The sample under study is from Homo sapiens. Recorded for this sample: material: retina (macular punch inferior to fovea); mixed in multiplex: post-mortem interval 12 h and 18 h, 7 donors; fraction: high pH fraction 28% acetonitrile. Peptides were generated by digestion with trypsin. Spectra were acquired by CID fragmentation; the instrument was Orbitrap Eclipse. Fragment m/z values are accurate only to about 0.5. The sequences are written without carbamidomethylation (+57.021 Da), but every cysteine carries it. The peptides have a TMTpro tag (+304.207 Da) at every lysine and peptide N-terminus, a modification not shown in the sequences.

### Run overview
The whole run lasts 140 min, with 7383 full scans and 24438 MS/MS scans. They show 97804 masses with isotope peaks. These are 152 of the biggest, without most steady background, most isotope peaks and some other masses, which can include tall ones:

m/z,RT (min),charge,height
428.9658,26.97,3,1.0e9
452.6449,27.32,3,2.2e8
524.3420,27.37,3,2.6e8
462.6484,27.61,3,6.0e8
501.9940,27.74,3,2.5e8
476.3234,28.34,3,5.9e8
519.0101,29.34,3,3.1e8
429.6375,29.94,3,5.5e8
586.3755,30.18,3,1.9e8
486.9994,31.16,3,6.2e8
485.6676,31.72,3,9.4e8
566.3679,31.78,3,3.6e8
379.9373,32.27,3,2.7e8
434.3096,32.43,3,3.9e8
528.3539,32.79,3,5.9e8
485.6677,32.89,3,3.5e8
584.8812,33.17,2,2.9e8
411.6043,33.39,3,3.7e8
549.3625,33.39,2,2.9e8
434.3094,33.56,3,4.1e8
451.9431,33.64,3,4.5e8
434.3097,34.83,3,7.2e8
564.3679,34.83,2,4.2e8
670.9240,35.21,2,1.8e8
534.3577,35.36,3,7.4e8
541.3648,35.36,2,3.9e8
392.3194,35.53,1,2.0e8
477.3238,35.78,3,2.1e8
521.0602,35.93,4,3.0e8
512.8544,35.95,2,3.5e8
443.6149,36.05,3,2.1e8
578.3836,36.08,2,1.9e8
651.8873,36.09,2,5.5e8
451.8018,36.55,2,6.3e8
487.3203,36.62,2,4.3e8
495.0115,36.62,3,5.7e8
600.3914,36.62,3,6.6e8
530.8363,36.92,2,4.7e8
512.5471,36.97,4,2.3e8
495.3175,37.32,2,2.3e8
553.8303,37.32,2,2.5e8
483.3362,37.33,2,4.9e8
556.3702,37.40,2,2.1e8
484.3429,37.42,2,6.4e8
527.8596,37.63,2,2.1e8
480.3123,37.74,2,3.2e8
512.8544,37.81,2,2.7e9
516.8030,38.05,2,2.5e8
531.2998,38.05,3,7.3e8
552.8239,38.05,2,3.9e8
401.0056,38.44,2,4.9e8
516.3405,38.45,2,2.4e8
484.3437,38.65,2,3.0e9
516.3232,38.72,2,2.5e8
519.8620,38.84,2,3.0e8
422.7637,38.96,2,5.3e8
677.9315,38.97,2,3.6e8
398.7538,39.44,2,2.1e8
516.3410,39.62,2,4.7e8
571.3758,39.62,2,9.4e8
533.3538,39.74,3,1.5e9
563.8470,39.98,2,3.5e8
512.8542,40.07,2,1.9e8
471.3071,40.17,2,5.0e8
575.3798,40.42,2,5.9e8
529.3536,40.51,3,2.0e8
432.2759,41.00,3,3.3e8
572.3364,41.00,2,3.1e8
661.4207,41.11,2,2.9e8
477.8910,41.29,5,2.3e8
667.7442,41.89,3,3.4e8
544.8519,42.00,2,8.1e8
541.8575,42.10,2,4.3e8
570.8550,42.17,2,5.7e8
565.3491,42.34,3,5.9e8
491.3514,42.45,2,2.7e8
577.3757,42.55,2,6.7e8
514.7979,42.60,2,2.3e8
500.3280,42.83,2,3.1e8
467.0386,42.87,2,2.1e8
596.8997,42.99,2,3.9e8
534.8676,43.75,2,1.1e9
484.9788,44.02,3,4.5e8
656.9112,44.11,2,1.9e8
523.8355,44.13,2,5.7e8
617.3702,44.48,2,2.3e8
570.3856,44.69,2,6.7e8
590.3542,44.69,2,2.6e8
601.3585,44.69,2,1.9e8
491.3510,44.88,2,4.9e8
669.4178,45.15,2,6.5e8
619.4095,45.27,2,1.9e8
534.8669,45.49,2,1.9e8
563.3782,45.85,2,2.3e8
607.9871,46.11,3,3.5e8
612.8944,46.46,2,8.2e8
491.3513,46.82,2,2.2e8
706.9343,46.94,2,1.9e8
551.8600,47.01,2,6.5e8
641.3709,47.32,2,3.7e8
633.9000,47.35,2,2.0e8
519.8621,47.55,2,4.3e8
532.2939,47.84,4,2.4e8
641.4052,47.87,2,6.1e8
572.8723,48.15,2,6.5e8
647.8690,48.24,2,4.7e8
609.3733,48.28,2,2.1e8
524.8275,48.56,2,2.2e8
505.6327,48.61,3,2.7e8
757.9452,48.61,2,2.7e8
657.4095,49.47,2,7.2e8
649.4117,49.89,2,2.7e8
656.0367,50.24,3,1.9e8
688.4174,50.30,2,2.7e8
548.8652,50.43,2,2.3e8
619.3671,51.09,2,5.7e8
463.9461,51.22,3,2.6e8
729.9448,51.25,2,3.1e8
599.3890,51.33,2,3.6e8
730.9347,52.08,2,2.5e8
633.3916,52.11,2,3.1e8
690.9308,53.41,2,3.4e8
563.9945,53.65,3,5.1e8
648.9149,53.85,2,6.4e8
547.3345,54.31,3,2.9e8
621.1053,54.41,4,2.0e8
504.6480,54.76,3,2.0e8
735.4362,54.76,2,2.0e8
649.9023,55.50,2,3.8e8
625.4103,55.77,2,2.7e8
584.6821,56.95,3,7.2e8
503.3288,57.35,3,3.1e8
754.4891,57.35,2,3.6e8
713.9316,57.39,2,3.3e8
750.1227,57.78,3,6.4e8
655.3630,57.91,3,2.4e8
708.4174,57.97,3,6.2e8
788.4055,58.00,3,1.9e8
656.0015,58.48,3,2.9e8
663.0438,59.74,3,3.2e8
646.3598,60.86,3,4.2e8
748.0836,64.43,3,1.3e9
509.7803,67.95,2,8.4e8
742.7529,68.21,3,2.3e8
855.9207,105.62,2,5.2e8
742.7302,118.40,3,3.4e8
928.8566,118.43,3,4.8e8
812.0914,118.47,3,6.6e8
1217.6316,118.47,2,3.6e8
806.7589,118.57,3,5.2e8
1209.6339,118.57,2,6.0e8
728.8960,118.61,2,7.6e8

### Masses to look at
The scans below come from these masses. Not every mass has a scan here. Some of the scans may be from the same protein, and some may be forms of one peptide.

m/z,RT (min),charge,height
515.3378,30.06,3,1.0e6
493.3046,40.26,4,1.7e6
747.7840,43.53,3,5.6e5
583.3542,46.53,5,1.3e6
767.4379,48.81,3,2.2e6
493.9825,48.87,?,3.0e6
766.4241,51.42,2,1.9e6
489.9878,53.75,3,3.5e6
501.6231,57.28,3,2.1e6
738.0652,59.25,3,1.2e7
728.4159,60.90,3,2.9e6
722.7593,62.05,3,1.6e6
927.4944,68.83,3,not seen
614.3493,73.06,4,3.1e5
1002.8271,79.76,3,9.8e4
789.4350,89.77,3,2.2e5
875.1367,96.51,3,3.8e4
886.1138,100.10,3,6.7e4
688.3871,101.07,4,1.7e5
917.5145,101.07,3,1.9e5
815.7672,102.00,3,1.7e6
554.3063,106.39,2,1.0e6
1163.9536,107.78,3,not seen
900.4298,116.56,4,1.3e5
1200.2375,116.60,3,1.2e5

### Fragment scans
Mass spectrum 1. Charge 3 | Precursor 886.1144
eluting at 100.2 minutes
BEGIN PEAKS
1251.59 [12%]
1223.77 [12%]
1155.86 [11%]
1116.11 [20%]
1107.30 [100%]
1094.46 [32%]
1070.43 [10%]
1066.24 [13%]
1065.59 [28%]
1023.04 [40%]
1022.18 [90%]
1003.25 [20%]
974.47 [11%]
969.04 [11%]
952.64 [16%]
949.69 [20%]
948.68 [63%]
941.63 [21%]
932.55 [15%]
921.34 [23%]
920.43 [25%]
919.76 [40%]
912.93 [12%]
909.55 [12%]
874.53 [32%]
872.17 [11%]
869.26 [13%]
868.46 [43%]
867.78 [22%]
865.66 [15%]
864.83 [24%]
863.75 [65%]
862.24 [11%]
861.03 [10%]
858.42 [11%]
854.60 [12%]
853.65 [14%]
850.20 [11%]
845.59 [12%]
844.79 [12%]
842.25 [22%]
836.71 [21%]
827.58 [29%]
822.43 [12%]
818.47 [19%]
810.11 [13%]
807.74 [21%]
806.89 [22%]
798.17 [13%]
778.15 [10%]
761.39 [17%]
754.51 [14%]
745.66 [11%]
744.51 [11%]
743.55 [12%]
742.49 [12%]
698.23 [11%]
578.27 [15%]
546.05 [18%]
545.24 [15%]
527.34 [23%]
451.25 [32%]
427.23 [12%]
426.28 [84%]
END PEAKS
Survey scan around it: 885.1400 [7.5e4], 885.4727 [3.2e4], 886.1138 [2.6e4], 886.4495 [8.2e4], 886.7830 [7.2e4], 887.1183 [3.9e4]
Candidates:
#1 SSPSLDQMFDAEILGFSTPPGR | 60%
Fragment ions: 426.28 = y_4, 527.34 = y_5, 761.39 = y_7, 818.47 = y_8, 742.49 = b_11++, 806.89 = b_12++, 863.75 = b_13++, 919.76 = b_14++, 948.68 = b_15++, 1022.18 = b_16++, 1065.59 = b_17++, 1116.11 = b_18++, 1107.30 = b_18-H2O++, 451.25 = a_2, 427.23 = y_4 M+1

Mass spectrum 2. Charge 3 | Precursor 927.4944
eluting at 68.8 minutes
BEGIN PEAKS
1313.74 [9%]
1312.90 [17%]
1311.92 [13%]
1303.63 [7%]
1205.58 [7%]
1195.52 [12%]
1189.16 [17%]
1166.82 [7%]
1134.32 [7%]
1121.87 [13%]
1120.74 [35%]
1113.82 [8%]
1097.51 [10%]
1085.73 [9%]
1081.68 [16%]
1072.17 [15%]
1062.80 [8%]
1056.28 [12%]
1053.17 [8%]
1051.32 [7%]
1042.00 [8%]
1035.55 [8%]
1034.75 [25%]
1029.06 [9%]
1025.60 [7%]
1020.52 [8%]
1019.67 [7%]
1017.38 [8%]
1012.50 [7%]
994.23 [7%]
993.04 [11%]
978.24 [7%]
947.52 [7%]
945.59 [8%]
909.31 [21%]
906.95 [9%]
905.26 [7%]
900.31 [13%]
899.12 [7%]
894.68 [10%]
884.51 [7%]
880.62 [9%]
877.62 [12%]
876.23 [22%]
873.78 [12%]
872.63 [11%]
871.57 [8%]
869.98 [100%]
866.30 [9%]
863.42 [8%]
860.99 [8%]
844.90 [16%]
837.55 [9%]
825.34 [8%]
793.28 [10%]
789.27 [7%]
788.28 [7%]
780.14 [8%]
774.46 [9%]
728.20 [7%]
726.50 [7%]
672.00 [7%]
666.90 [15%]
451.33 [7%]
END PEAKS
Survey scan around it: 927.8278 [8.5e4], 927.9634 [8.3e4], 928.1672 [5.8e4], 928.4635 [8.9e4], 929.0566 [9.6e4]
Candidates:
#1 SPVGVQPILNEHTFCAGMSK | 90%
Fragment ions: 451.33 = y_1, 1205.58 = y_8, 672.00 = y_9++, 793.28 = y_11++, 906.95 = y_13++, 1097.51 = y_17++, 872.63 = b_6, 1195.52 = y_19++ or b_9

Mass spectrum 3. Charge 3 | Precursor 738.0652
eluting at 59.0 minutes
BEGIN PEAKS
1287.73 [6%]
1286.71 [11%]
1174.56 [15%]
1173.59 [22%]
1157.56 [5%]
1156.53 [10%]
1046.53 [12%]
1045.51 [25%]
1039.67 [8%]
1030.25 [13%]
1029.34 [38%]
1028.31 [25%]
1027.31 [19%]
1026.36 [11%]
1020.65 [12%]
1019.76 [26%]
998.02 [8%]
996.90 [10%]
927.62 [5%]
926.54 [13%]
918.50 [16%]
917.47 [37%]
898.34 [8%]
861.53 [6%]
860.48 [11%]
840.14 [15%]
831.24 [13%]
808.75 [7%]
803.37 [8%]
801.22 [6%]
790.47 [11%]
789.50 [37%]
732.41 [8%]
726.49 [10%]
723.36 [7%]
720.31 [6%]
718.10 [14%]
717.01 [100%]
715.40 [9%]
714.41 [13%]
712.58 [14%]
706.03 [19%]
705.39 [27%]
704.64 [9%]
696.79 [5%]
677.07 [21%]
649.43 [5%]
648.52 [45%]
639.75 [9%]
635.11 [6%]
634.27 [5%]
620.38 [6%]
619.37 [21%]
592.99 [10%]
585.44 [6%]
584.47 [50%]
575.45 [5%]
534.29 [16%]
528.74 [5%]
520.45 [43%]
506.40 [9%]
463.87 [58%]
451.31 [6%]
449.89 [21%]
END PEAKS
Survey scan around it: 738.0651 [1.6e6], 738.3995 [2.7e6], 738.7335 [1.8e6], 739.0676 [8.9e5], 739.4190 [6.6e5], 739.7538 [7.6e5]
Candidates:
#1 TNVLGHLQQGGAPTPFDR | 99%
Fragment ions: 534.29 = y_4, 803.37 = y_7, 860.48 = y_8, 917.47 = y_9, 1045.51 = y_10, 1173.59 = y_11, 1286.71 = y_12, 712.58 = y_13++, 619.37 = b_3, 926.54 = b_6, 463.87 = b_6++, 1039.67 = b_7, 584.47 = b_8++, 648.52 = b_9++, 677.07 = b_10++, 705.39 = b_11++, 840.14 = b_14++, 1019.76 = b_17++, 1156.53 = y_11-NH3, 520.45 = b_7++ or b_2, 714.41 = y_6-H2O or b_4-H2O, 789.50 = b_5 or b_13++, 620.38 = b_3 M+1, 861.53 = y_8 M+1, 918.50 = y_9 M+1, 927.62 = b_6 M+1, 1046.53 = y_10 M+1, 1157.56 = y_11-NH3 M+1, 1174.56 = y_11 M+1, 1287.73 = y_12 M+1

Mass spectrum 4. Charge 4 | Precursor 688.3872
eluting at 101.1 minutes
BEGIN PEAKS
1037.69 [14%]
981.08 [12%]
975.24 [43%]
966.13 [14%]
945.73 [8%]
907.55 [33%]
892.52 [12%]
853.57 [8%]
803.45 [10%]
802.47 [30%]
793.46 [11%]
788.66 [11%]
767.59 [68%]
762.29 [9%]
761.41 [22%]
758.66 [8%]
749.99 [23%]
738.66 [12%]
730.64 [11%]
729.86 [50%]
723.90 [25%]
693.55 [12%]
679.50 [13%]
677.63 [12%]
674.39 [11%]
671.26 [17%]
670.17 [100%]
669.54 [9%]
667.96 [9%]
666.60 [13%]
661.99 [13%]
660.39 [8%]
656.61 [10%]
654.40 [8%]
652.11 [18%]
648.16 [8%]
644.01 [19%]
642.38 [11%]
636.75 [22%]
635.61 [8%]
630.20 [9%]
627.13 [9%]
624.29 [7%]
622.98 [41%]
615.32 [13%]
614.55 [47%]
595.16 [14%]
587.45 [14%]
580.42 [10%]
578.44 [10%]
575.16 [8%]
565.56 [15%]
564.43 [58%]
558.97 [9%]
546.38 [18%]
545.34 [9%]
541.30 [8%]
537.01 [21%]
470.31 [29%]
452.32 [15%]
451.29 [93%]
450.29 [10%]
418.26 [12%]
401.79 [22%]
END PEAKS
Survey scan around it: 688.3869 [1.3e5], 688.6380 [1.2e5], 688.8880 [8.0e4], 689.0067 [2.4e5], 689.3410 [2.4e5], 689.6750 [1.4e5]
Candidates:
#1 LQQQPGCTAEETLEALILK | 90%
Fragment ions: 451.29 = y_1, 564.43 = y_2, 677.63 = y_3, 767.59 = y_11++, 975.24 = y_15++, 418.26 = b_1, 546.38 = b_2, 674.39 = b_3, 802.47 = b_4, 945.73 = b_14++, 981.08 = b_15++, 1037.69 = b_16++, 758.66 = y_11-H2O++, 635.61 = b_9-H2O++, 452.32 = y_1 M+1, 565.56 = y_2 M+1, 803.45 = b_4 M+1

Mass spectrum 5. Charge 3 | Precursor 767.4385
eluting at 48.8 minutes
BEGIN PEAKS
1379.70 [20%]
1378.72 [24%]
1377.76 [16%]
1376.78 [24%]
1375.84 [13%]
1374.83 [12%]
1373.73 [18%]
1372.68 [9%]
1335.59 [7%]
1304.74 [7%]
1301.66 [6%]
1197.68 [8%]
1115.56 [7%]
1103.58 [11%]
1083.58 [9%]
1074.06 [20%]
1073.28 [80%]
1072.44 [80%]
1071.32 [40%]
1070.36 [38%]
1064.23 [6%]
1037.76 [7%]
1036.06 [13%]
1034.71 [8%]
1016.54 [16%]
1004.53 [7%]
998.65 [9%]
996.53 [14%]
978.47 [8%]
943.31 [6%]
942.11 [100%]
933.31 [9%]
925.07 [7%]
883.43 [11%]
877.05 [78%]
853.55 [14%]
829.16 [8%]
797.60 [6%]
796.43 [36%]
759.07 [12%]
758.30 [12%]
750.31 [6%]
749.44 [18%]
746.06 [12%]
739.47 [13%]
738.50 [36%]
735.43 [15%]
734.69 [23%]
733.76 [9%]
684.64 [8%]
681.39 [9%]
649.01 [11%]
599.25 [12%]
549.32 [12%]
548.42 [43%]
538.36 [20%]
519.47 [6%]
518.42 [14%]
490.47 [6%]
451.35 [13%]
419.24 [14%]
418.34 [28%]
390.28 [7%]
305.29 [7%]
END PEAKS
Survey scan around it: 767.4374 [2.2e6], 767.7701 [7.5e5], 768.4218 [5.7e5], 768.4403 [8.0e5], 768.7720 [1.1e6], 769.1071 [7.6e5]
Candidates:
#1 LPECEAVCGKPK | 99%
Fragment ions: 451.35 = y_1, 548.42 = y_2, 1037.76 = y_4, 1197.68 = y_5, 649.01 = y_6++, 684.64 = y_7++, 749.44 = y_8++, 829.16 = y_9++, 942.11 = y_11++, 418.34 = b_1, 1004.53 = b_6, 1103.58 = b_7, 877.05 = b_10++, 390.28 = a_1, 933.31 = b_5 or y_11-H2O++, 549.32 = y_2 M+1

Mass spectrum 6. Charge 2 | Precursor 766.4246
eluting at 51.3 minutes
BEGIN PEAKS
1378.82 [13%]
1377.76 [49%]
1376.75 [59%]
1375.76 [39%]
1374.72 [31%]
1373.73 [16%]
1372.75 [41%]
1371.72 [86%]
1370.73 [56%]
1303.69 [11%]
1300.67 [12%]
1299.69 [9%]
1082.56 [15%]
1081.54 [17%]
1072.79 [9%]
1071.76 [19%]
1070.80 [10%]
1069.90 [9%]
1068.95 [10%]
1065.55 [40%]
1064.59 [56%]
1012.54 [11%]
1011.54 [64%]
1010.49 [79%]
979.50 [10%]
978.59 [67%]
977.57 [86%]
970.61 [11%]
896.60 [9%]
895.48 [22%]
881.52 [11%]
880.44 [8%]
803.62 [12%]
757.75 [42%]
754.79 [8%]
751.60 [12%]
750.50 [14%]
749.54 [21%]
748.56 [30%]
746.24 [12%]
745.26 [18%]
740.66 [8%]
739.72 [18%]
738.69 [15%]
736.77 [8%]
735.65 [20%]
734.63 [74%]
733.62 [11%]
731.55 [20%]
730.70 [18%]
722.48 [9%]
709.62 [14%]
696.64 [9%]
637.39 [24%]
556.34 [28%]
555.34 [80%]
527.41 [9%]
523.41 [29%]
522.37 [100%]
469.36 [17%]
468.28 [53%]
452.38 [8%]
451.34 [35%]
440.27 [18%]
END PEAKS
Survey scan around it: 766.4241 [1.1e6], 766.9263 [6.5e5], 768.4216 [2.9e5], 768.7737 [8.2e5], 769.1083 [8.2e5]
Candidates:
#1 YSPGWDAK | 99%
Fragment ions: 451.34 = y_1, 522.37 = y_2, 637.39 = y_3, 880.44 = y_5, 977.57 = y_6, 1064.59 = y_7, 468.28 = b_1, 555.34 = b_2, 895.48 = b_5, 1010.49 = b_6, 1081.54 = b_7, 440.27 = a_1, 527.41 = a_2, 757.75 = parent-H2O++, 452.38 = y_1 M+1, 469.36 = b_1 M+1, 523.41 = y_2 M+1, 556.34 = b_2 M+1, 896.60 = b_5 M+1, 978.59 = y_6 M+1, 1011.54 = b_6 M+1, 1065.55 = y_7 M+1

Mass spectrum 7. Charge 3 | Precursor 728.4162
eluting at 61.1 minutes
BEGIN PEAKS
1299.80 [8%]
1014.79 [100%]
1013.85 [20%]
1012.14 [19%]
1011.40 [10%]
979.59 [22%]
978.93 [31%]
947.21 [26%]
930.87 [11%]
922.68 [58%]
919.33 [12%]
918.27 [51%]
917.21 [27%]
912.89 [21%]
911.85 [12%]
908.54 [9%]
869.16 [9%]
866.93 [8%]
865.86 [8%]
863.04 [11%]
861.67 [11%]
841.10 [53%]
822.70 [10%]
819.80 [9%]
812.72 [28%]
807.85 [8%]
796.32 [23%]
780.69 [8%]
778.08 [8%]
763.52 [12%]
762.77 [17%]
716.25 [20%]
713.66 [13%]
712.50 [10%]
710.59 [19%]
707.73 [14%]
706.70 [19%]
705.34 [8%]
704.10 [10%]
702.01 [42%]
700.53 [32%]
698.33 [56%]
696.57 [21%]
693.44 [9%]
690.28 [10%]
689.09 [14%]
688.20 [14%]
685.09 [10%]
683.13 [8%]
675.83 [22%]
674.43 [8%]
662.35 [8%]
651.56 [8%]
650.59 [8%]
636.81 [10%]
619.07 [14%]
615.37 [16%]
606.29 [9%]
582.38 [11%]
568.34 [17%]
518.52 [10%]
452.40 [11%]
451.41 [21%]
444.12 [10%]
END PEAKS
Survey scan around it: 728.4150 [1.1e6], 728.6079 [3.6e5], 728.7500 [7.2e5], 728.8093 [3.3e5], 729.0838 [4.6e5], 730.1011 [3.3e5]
Candidates:
#1 REPFLLSGGDDGALK | 35%
Fragment ions: 451.41 = y_1, 922.68 = y_6, 979.59 = y_7, 619.07 = y_10++, 675.83 = y_11++, 689.09 = b_10++, 866.93 = b_14++, 674.43 = y_4-H2O

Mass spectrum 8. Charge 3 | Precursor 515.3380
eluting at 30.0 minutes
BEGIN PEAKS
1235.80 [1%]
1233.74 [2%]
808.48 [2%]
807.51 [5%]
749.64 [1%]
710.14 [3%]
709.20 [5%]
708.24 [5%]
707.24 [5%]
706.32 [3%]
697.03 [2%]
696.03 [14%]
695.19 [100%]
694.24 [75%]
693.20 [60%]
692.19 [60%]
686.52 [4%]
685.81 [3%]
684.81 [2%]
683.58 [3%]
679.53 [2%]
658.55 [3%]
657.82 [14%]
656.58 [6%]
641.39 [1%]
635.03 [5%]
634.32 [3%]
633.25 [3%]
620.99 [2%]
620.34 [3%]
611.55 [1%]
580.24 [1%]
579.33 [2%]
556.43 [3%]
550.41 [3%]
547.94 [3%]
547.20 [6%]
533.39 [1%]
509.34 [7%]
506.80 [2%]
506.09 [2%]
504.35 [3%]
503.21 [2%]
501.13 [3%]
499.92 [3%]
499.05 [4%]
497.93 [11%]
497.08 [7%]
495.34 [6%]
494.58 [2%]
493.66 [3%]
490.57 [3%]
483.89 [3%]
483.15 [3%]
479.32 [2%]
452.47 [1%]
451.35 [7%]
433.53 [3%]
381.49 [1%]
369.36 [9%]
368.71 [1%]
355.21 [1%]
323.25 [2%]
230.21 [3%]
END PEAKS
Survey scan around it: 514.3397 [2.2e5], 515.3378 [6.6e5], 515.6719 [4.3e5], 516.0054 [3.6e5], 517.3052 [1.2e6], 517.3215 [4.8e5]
Candidates: none found

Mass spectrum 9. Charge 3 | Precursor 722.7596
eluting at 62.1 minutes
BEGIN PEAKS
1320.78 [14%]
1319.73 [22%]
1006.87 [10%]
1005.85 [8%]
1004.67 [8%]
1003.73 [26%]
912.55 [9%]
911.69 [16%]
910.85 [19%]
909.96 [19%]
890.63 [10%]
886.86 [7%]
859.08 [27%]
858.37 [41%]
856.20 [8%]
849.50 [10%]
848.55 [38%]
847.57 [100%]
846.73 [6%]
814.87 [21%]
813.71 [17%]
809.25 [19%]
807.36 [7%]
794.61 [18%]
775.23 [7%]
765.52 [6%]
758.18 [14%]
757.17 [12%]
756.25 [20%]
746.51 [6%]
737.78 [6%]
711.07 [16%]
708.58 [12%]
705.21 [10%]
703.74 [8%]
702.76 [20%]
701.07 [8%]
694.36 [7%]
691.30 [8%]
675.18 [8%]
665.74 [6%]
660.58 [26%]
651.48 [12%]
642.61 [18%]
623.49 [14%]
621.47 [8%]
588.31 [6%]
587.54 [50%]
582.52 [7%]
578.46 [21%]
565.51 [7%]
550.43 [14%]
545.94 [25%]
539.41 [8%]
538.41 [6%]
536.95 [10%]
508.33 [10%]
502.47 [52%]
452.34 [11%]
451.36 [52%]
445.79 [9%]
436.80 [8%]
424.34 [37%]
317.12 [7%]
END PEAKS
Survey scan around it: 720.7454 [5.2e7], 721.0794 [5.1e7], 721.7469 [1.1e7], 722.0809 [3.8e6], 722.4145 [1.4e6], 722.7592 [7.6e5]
Candidates:
#1 LSVQSAISTQPEAVK | 99%
Fragment ions: 451.36 = y_1, 550.43 = y_2, 621.47 = y_3, 847.57 = y_5, 424.34 = y_5++, 582.52 = y_8++, 890.63 = b_6, 1003.73 = b_7, 502.47 = b_7++, 545.94 = b_8++, 1319.73 = b_10, 660.58 = b_10++, 809.25 = b_13++, 858.37 = b_14++, 536.95 = b_8-H2O++, 587.54 = b_9-H2O++, 651.48 = b_10-H2O++, 452.34 = y_1 M+1, 848.55 = y_5 M+1, 1004.67 = b_7 M+1, 1320.78 = b_10 M+1

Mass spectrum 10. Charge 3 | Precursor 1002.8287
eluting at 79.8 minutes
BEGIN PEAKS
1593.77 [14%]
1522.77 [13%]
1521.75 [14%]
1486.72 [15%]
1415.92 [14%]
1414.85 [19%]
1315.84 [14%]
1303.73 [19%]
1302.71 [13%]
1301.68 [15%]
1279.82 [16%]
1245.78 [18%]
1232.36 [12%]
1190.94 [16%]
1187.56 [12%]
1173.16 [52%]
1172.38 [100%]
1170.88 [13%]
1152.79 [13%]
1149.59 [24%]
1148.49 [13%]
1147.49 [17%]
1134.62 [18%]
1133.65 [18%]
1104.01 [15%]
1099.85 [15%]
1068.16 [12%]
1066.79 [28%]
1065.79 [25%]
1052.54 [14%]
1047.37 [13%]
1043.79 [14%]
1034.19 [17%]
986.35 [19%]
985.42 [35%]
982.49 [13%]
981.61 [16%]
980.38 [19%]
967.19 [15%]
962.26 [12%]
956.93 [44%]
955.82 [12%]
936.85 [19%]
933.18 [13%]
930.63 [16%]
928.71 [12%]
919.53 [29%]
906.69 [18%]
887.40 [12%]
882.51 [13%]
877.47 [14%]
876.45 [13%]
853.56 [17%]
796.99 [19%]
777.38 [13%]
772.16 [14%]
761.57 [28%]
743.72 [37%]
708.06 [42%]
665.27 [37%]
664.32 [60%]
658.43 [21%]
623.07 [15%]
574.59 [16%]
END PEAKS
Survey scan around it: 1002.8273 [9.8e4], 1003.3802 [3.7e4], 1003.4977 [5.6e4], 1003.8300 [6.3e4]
Candidates:
#1 YIYDQCPAVAGYGPIEQLPDYNR | 90%
Fragment ions: 664.32 = y_5, 777.38 = y_6, 1301.68 = y_11, 1521.75 = y_13, 761.57 = y_13++, 796.99 = y_14++, 1414.85 = b_9, 708.06 = b_9++, 772.16 = b_11++, 853.56 = b_12++, 1172.38 = b_18++, 887.40 = y_7-H2O, 623.07 = y_10++ or b_7++, 930.63 = y_17++ or b_14++, 1147.49 = y_9 or b_6, 1302.71 = y_11 M+1, 1415.92 = b_9 M+1, 1522.77 = y_13 M+1

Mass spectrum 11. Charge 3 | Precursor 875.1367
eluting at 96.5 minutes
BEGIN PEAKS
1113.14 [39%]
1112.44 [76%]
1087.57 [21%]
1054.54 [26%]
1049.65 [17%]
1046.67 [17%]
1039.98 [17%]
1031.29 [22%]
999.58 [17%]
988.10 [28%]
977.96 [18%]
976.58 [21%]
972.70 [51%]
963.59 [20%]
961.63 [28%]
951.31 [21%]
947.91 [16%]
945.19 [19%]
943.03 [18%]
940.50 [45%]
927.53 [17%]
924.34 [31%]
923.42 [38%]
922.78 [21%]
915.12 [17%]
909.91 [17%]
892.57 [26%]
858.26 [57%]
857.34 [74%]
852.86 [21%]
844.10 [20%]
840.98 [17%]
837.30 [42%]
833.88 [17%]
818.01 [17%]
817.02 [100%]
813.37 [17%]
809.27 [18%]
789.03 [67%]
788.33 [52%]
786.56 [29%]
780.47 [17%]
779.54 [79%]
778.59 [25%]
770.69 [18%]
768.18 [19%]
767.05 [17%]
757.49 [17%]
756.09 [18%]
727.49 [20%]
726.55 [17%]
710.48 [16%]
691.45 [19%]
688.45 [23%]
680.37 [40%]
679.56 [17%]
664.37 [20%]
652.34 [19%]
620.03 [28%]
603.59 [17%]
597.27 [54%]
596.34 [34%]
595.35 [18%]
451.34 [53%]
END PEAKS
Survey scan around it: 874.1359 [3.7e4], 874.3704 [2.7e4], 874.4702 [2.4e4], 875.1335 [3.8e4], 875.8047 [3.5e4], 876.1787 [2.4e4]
Candidates:
#1 DGVFLYFEDNAGVIVNN(deam)K | 45%
#2 DGVFLYFEDNAGVIVN(deam)NK | 40%
The doubt is over which residue is modified.
Fragment ions (best match): 451.34 = y_1, 680.37 = y_3, 779.54 = y_4, 892.57 = y_5, 951.31 = y_14++, 999.58 = b_6, 788.33 = b_11++, 817.02 = b_12++, 923.42 = b_14++, 972.70 = b_15++, 780.47 = y_4 M+1

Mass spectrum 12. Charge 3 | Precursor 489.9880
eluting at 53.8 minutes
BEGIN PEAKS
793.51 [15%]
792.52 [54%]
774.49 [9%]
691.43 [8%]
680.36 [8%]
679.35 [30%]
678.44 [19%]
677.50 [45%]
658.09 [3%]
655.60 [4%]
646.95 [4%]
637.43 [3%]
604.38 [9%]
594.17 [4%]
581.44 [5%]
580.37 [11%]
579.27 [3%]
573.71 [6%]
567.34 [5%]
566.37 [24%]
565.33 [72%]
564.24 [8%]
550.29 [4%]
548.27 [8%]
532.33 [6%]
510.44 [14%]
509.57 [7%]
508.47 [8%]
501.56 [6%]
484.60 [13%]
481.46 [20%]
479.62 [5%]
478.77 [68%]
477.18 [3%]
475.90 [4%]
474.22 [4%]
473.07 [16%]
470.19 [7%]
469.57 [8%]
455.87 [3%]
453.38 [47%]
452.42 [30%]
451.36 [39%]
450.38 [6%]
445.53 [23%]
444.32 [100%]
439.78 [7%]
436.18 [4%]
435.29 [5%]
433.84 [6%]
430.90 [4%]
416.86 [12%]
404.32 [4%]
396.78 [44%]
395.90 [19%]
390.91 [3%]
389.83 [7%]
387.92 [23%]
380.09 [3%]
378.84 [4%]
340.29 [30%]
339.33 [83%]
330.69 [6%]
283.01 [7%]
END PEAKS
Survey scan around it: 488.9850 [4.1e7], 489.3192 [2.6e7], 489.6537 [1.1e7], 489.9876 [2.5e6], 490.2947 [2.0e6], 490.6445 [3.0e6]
Candidates:
#1 MELIILK | 98%
Fragment ions: 451.36 = y_1, 564.24 = y_2, 677.50 = y_3, 339.33 = y_3++, 395.90 = y_4++, 565.33 = b_2, 566.37 = b_2 M+1

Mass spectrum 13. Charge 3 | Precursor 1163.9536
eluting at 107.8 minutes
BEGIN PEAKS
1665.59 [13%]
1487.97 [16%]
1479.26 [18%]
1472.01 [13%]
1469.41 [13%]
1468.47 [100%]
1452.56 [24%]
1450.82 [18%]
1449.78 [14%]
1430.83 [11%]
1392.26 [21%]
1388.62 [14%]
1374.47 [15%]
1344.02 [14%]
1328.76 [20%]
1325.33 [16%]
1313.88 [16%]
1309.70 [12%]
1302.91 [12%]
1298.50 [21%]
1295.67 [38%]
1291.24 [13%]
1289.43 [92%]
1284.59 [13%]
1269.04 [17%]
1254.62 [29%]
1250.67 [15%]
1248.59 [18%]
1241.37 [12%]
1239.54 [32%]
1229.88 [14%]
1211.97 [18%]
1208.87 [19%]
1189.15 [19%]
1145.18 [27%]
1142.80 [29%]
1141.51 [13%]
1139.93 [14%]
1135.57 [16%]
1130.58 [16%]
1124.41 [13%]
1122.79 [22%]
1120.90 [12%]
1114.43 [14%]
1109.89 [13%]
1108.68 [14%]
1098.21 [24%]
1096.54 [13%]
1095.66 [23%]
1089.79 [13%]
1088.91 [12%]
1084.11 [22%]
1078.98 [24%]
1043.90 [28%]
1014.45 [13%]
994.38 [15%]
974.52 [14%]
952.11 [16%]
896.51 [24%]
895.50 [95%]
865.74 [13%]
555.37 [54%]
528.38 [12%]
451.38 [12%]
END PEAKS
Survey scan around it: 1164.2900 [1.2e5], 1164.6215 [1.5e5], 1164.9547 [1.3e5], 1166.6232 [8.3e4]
Candidates:
#1 LQDEYDSVLYSIVDLHSITVPQDPAVLR | 90%
Fragment ions: 555.37 = y_5, 895.50 = y_8, 1095.66 = y_10, 1295.67 = y_12, 1211.97 = y_22++, 1269.04 = y_23++, 1254.62 = b_8, 1098.21 = b_16++, 1141.51 = b_17++, 1248.59 = b_19++, 1298.50 = b_20++, 1468.47 = b_23++, 528.38 = b_2-H2O, 1189.15 = b_18-H2O++, 1239.54 = b_19-H2O++, 1289.43 = b_20-H2O++, 896.51 = y_8 M+1, 1096.54 = y_10 M+1

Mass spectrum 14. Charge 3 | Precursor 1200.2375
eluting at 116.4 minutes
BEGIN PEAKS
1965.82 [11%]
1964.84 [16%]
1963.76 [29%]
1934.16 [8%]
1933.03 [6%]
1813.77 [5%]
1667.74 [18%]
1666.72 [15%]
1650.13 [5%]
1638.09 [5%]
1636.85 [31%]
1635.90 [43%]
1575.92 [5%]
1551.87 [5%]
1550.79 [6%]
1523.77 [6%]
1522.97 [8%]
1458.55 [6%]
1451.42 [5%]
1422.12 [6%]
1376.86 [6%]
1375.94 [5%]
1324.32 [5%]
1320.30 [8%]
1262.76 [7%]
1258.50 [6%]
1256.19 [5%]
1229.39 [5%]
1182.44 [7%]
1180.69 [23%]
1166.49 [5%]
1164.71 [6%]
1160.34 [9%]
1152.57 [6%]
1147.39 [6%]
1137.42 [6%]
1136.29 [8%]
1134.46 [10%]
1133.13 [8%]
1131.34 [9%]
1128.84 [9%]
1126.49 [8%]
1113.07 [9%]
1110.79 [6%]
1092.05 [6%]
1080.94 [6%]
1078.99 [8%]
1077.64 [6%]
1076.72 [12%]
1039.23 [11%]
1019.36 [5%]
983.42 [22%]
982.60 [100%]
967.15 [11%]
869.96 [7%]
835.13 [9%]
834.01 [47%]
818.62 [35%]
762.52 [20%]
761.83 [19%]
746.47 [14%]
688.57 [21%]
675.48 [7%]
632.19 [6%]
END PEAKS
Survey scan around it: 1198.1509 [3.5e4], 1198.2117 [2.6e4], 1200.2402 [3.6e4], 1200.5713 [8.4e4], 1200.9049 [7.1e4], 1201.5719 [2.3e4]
Candidates:
#1 VSALASGADWLFIPEAPPEDGWENFMCER | 90%
Fragment ions: 1666.72 = y_13, 834.01 = y_13++, 1963.76 = y_16, 982.60 = y_16++, 1039.23 = y_17++, 675.48 = b_4, 746.47 = b_5, 1076.72 = b_9, 1262.76 = b_10, 688.57 = b_11++, 1522.97 = b_12, 761.83 = b_12++, 1635.90 = b_13, 818.62 = b_13++, 1933.03 = b_16, 967.15 = b_16++, 1128.84 = b_19++, 1077.64 = b_9 M+1, 1523.77 = b_12 M+1, 1636.85 = b_13 M+1, 1667.74 = y_13 M+1, 1934.16 = b_16 M+1, 1964.84 = y_16 M+1

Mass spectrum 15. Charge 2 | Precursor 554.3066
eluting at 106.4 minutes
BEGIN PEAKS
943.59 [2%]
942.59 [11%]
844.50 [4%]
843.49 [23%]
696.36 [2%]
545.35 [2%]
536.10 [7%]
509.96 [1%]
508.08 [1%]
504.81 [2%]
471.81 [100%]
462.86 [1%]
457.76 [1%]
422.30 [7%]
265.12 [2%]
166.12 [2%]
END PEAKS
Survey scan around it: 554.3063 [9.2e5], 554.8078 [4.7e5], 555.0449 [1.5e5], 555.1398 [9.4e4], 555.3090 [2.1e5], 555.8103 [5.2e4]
Candidates: no confident match

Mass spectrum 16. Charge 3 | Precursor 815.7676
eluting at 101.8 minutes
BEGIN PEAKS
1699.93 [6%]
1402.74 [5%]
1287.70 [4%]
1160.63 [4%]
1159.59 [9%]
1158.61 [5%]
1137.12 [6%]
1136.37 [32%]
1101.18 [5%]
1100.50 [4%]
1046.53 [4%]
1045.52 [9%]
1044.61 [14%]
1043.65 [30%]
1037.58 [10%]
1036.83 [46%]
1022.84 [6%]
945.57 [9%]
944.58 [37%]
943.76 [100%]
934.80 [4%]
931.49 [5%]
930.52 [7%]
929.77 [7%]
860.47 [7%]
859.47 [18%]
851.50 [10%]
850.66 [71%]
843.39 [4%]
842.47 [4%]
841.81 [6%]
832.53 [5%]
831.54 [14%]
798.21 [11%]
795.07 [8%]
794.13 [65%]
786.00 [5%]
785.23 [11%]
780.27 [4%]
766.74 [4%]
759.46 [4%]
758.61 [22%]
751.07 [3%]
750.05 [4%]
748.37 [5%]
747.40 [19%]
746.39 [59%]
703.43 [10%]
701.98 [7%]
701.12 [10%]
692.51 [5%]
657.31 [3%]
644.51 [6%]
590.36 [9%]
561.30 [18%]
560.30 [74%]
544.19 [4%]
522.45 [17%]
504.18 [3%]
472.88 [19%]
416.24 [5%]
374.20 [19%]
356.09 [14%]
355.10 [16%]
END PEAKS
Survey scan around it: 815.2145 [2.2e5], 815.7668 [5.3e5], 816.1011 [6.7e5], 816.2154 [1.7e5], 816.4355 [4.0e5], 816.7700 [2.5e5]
Candidates:
#1 GDILQIVDQNDALWWQAR | 99%
Fragment ions: 374.20 = y_3, 560.30 = y_4, 746.39 = y_5, 859.47 = y_6, 930.52 = y_7, 1045.52 = y_8, 1159.59 = y_9, 1287.70 = y_10, 1402.74 = y_11, 590.36 = b_3, 703.43 = b_4, 831.54 = b_5, 472.88 = b_6++, 1043.65 = b_7, 522.45 = b_7++, 1158.61 = b_8, 701.12 = b_10++, 758.61 = b_11++, 794.13 = b_12++, 1699.93 = b_13, 850.66 = b_13++, 943.76 = b_14++, 1036.83 = b_15++, 1100.50 = b_16++, 1136.37 = b_17++, 842.47 = y_6-NH3, 561.30 = y_4 M+1, 747.40 = y_5 M+1, 832.53 = b_5 M+1, 860.47 = y_6 M+1, 931.49 = y_7 M+1, 1044.61 = b_7 M+1, 1046.53 = y_8 M+1, 1160.63 = y_9 M+1

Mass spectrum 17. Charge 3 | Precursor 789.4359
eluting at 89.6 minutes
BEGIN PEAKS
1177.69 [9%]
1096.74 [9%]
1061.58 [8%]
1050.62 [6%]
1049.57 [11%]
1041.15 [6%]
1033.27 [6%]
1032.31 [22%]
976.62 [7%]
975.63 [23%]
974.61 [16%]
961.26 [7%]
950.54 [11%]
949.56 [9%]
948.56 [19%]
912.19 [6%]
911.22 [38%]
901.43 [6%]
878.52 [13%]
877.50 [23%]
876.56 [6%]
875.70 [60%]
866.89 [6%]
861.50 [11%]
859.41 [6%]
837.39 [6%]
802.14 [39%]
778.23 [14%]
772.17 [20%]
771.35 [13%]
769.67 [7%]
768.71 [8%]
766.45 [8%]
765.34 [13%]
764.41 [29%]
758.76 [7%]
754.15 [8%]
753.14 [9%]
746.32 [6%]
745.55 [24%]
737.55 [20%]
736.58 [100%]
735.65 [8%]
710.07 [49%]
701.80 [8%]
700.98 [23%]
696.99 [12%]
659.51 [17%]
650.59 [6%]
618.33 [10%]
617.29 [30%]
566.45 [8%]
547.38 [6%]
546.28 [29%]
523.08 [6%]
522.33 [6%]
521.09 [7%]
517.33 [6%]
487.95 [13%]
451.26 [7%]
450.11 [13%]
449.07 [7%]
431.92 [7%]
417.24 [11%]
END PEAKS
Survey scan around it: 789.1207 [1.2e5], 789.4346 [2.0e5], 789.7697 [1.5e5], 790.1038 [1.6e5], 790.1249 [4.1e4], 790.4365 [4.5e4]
Candidates:
#1 VLSEQLSQQTALFAEIER | 99%
Fragment ions: 417.24 = y_3, 546.28 = y_4, 617.29 = y_5, 764.41 = y_6, 877.50 = y_7, 948.56 = y_8, 1049.57 = y_9, 1177.69 = y_10, 696.99 = y_12++, 517.33 = b_2, 861.50 = b_5, 974.61 = b_6, 1061.58 = b_7, 659.51 = b_9++, 710.07 = b_10++, 745.55 = b_11++, 802.14 = b_12++, 875.70 = b_13++, 911.22 = b_14++, 975.63 = b_15++, 1032.31 = b_16++, 1096.74 = b_17++, 859.41 = y_7-H2O, 700.98 = b_10-H2O++, 736.58 = b_11-H2O++, 547.38 = y_4 M+1, 618.33 = y_5 M+1, 765.34 = y_6 M+1, 878.52 = y_7 M+1, 949.56 = y_8 M+1, 1050.62 = y_9 M+1

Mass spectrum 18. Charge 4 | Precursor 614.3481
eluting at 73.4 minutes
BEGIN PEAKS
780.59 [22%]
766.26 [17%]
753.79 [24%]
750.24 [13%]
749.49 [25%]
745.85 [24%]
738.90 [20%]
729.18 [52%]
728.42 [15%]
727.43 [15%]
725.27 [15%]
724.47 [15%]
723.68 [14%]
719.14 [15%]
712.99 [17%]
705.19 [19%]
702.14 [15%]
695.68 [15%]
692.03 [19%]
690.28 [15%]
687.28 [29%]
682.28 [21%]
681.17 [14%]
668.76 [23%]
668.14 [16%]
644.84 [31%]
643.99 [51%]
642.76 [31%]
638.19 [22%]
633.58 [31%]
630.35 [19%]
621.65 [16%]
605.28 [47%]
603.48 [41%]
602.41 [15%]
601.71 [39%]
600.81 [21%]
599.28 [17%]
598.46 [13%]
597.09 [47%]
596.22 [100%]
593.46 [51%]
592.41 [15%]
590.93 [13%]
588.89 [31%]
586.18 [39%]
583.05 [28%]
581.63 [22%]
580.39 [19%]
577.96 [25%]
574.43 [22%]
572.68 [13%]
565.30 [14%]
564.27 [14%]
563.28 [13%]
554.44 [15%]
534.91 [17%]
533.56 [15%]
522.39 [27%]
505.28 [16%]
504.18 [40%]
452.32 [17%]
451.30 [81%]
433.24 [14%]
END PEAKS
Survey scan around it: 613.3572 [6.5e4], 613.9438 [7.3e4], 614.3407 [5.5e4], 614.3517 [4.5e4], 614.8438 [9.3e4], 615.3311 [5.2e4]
Candidates: none found

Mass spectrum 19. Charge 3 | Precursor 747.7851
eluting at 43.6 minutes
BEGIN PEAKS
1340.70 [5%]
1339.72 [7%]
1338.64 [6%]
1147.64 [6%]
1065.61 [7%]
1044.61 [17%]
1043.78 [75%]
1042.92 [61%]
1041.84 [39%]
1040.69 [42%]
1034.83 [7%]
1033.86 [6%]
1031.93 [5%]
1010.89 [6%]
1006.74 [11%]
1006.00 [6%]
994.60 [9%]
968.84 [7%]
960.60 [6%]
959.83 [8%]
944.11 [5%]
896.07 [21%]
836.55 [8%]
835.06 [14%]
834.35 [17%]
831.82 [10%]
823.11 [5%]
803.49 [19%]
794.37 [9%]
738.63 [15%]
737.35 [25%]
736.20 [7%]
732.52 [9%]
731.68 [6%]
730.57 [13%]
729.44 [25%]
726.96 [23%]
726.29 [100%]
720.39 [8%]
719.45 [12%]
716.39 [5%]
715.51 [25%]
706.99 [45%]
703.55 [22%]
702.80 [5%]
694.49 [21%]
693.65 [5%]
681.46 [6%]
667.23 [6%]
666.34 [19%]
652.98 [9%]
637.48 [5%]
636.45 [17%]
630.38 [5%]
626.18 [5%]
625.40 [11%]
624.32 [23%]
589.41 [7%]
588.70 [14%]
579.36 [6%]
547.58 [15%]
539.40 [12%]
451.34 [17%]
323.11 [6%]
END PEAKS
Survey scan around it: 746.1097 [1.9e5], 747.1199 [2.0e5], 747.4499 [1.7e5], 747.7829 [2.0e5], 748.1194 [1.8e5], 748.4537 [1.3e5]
Candidates:
#1 KGPGEVAGTVTGQK | 99%
Fragment ions: 451.34 = y_1, 579.36 = y_2, 636.45 = y_3, 836.55 = y_5, 994.60 = y_7, 1065.61 = y_8, 539.40 = b_5++, 588.70 = b_6++, 624.32 = b_7++, 652.98 = b_8++, 703.55 = b_9++, 803.49 = b_11++, 831.82 = b_12++, 896.07 = b_13++, 719.45 = y_4-H2O, 1147.64 = y_9-NH3, 715.51 = y_12-H2O++, 694.49 = b_9-H2O++, 823.11 = b_12-H2O++, 737.35 = y_4 or b_1, 794.37 = b_2 or b_11-H2O++, 637.48 = y_3 M+1

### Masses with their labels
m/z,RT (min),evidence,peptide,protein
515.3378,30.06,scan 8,unlabelled,-
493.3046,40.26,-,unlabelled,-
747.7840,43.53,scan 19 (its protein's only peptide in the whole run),KGPGEVAGTVTGQK,METTL3 (rests on one peptide)
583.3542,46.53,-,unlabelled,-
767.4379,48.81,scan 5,LPECEAVCGKPK,HP (or a close relative)
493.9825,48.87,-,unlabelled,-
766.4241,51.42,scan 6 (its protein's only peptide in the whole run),YSPGWDAK,RDH5 (rests on one peptide)
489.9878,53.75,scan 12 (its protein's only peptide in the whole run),MELIILK,CCNE2 (rests on one peptide)
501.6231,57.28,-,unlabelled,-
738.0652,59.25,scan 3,TNVLGHLQQGGAPTPFDR,PFKL
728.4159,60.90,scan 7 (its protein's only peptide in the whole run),REPFLLSGGDDGALK (only a guess),"GRWD1, if the peptide is right (rests on one peptide)"
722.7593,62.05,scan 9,LSVQSAISTQPEAVK,MACF1
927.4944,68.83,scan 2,SPVGVQPILNEHTFCAGMSK,HP
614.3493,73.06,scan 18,unlabelled,-
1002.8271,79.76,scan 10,YIYDQCPAVAGYGPIEQLPDYNR,UQCRC1
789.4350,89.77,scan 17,VLSEQLSQQTALFAEIER,MACF1
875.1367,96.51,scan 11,DGVFLYFEDNAGVIVNN(deam)K (only a guess),"RPL23, if the peptide is right"
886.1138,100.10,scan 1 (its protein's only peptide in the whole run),SSPSLDQMFDAEILGFSTPPGR (uncertain),"SYS1, if the peptide is right (rests on one peptide)"
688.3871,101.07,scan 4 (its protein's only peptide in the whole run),LQQQPGCTAEETLEALILK,POLR3A (rests on one peptide)
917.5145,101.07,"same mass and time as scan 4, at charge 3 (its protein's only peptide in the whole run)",LQQQPGCTAEETLEALILK,POLR3A (rests on one peptide)
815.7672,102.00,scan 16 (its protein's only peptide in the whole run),GDILQIVDQNDALWWQAR,MPP4 (rests on one peptide)
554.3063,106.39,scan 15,unlabelled,-
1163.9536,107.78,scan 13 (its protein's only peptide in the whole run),LQDEYDSVLYSIVDLHSITVPQDPAVLR,WARS2 (rests on one peptide)
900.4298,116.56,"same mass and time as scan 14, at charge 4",VSALASGADWLFIPEAPPEDGWENFMCER,PFKL
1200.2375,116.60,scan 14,VSALASGADWLFIPEAPPEDGWENFMCER,PFKL

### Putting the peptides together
- Scans 2 and 5: 2 peptides of Haptoglobin (HP, P00738). These scans cover residues 142-153 and 326-345 of its 406 residues. 1 of the peptides could also come from a close relative.
- Scans 3 and 14: 2 peptides of ATP-dependent 6-phosphofructokinase, liver type (PFKL, P17858). These scans cover residues 218-246 and 655-672 of its 780 residues.
- Scans 9 and 17: 2 peptides of Microtubule-actin cross-linking factor 1, isoforms 1/2/3/4/5 (MACF1, Q9UPN3). These scans cover residues 1311-1328 and 4711-4725 of its 7388 residues.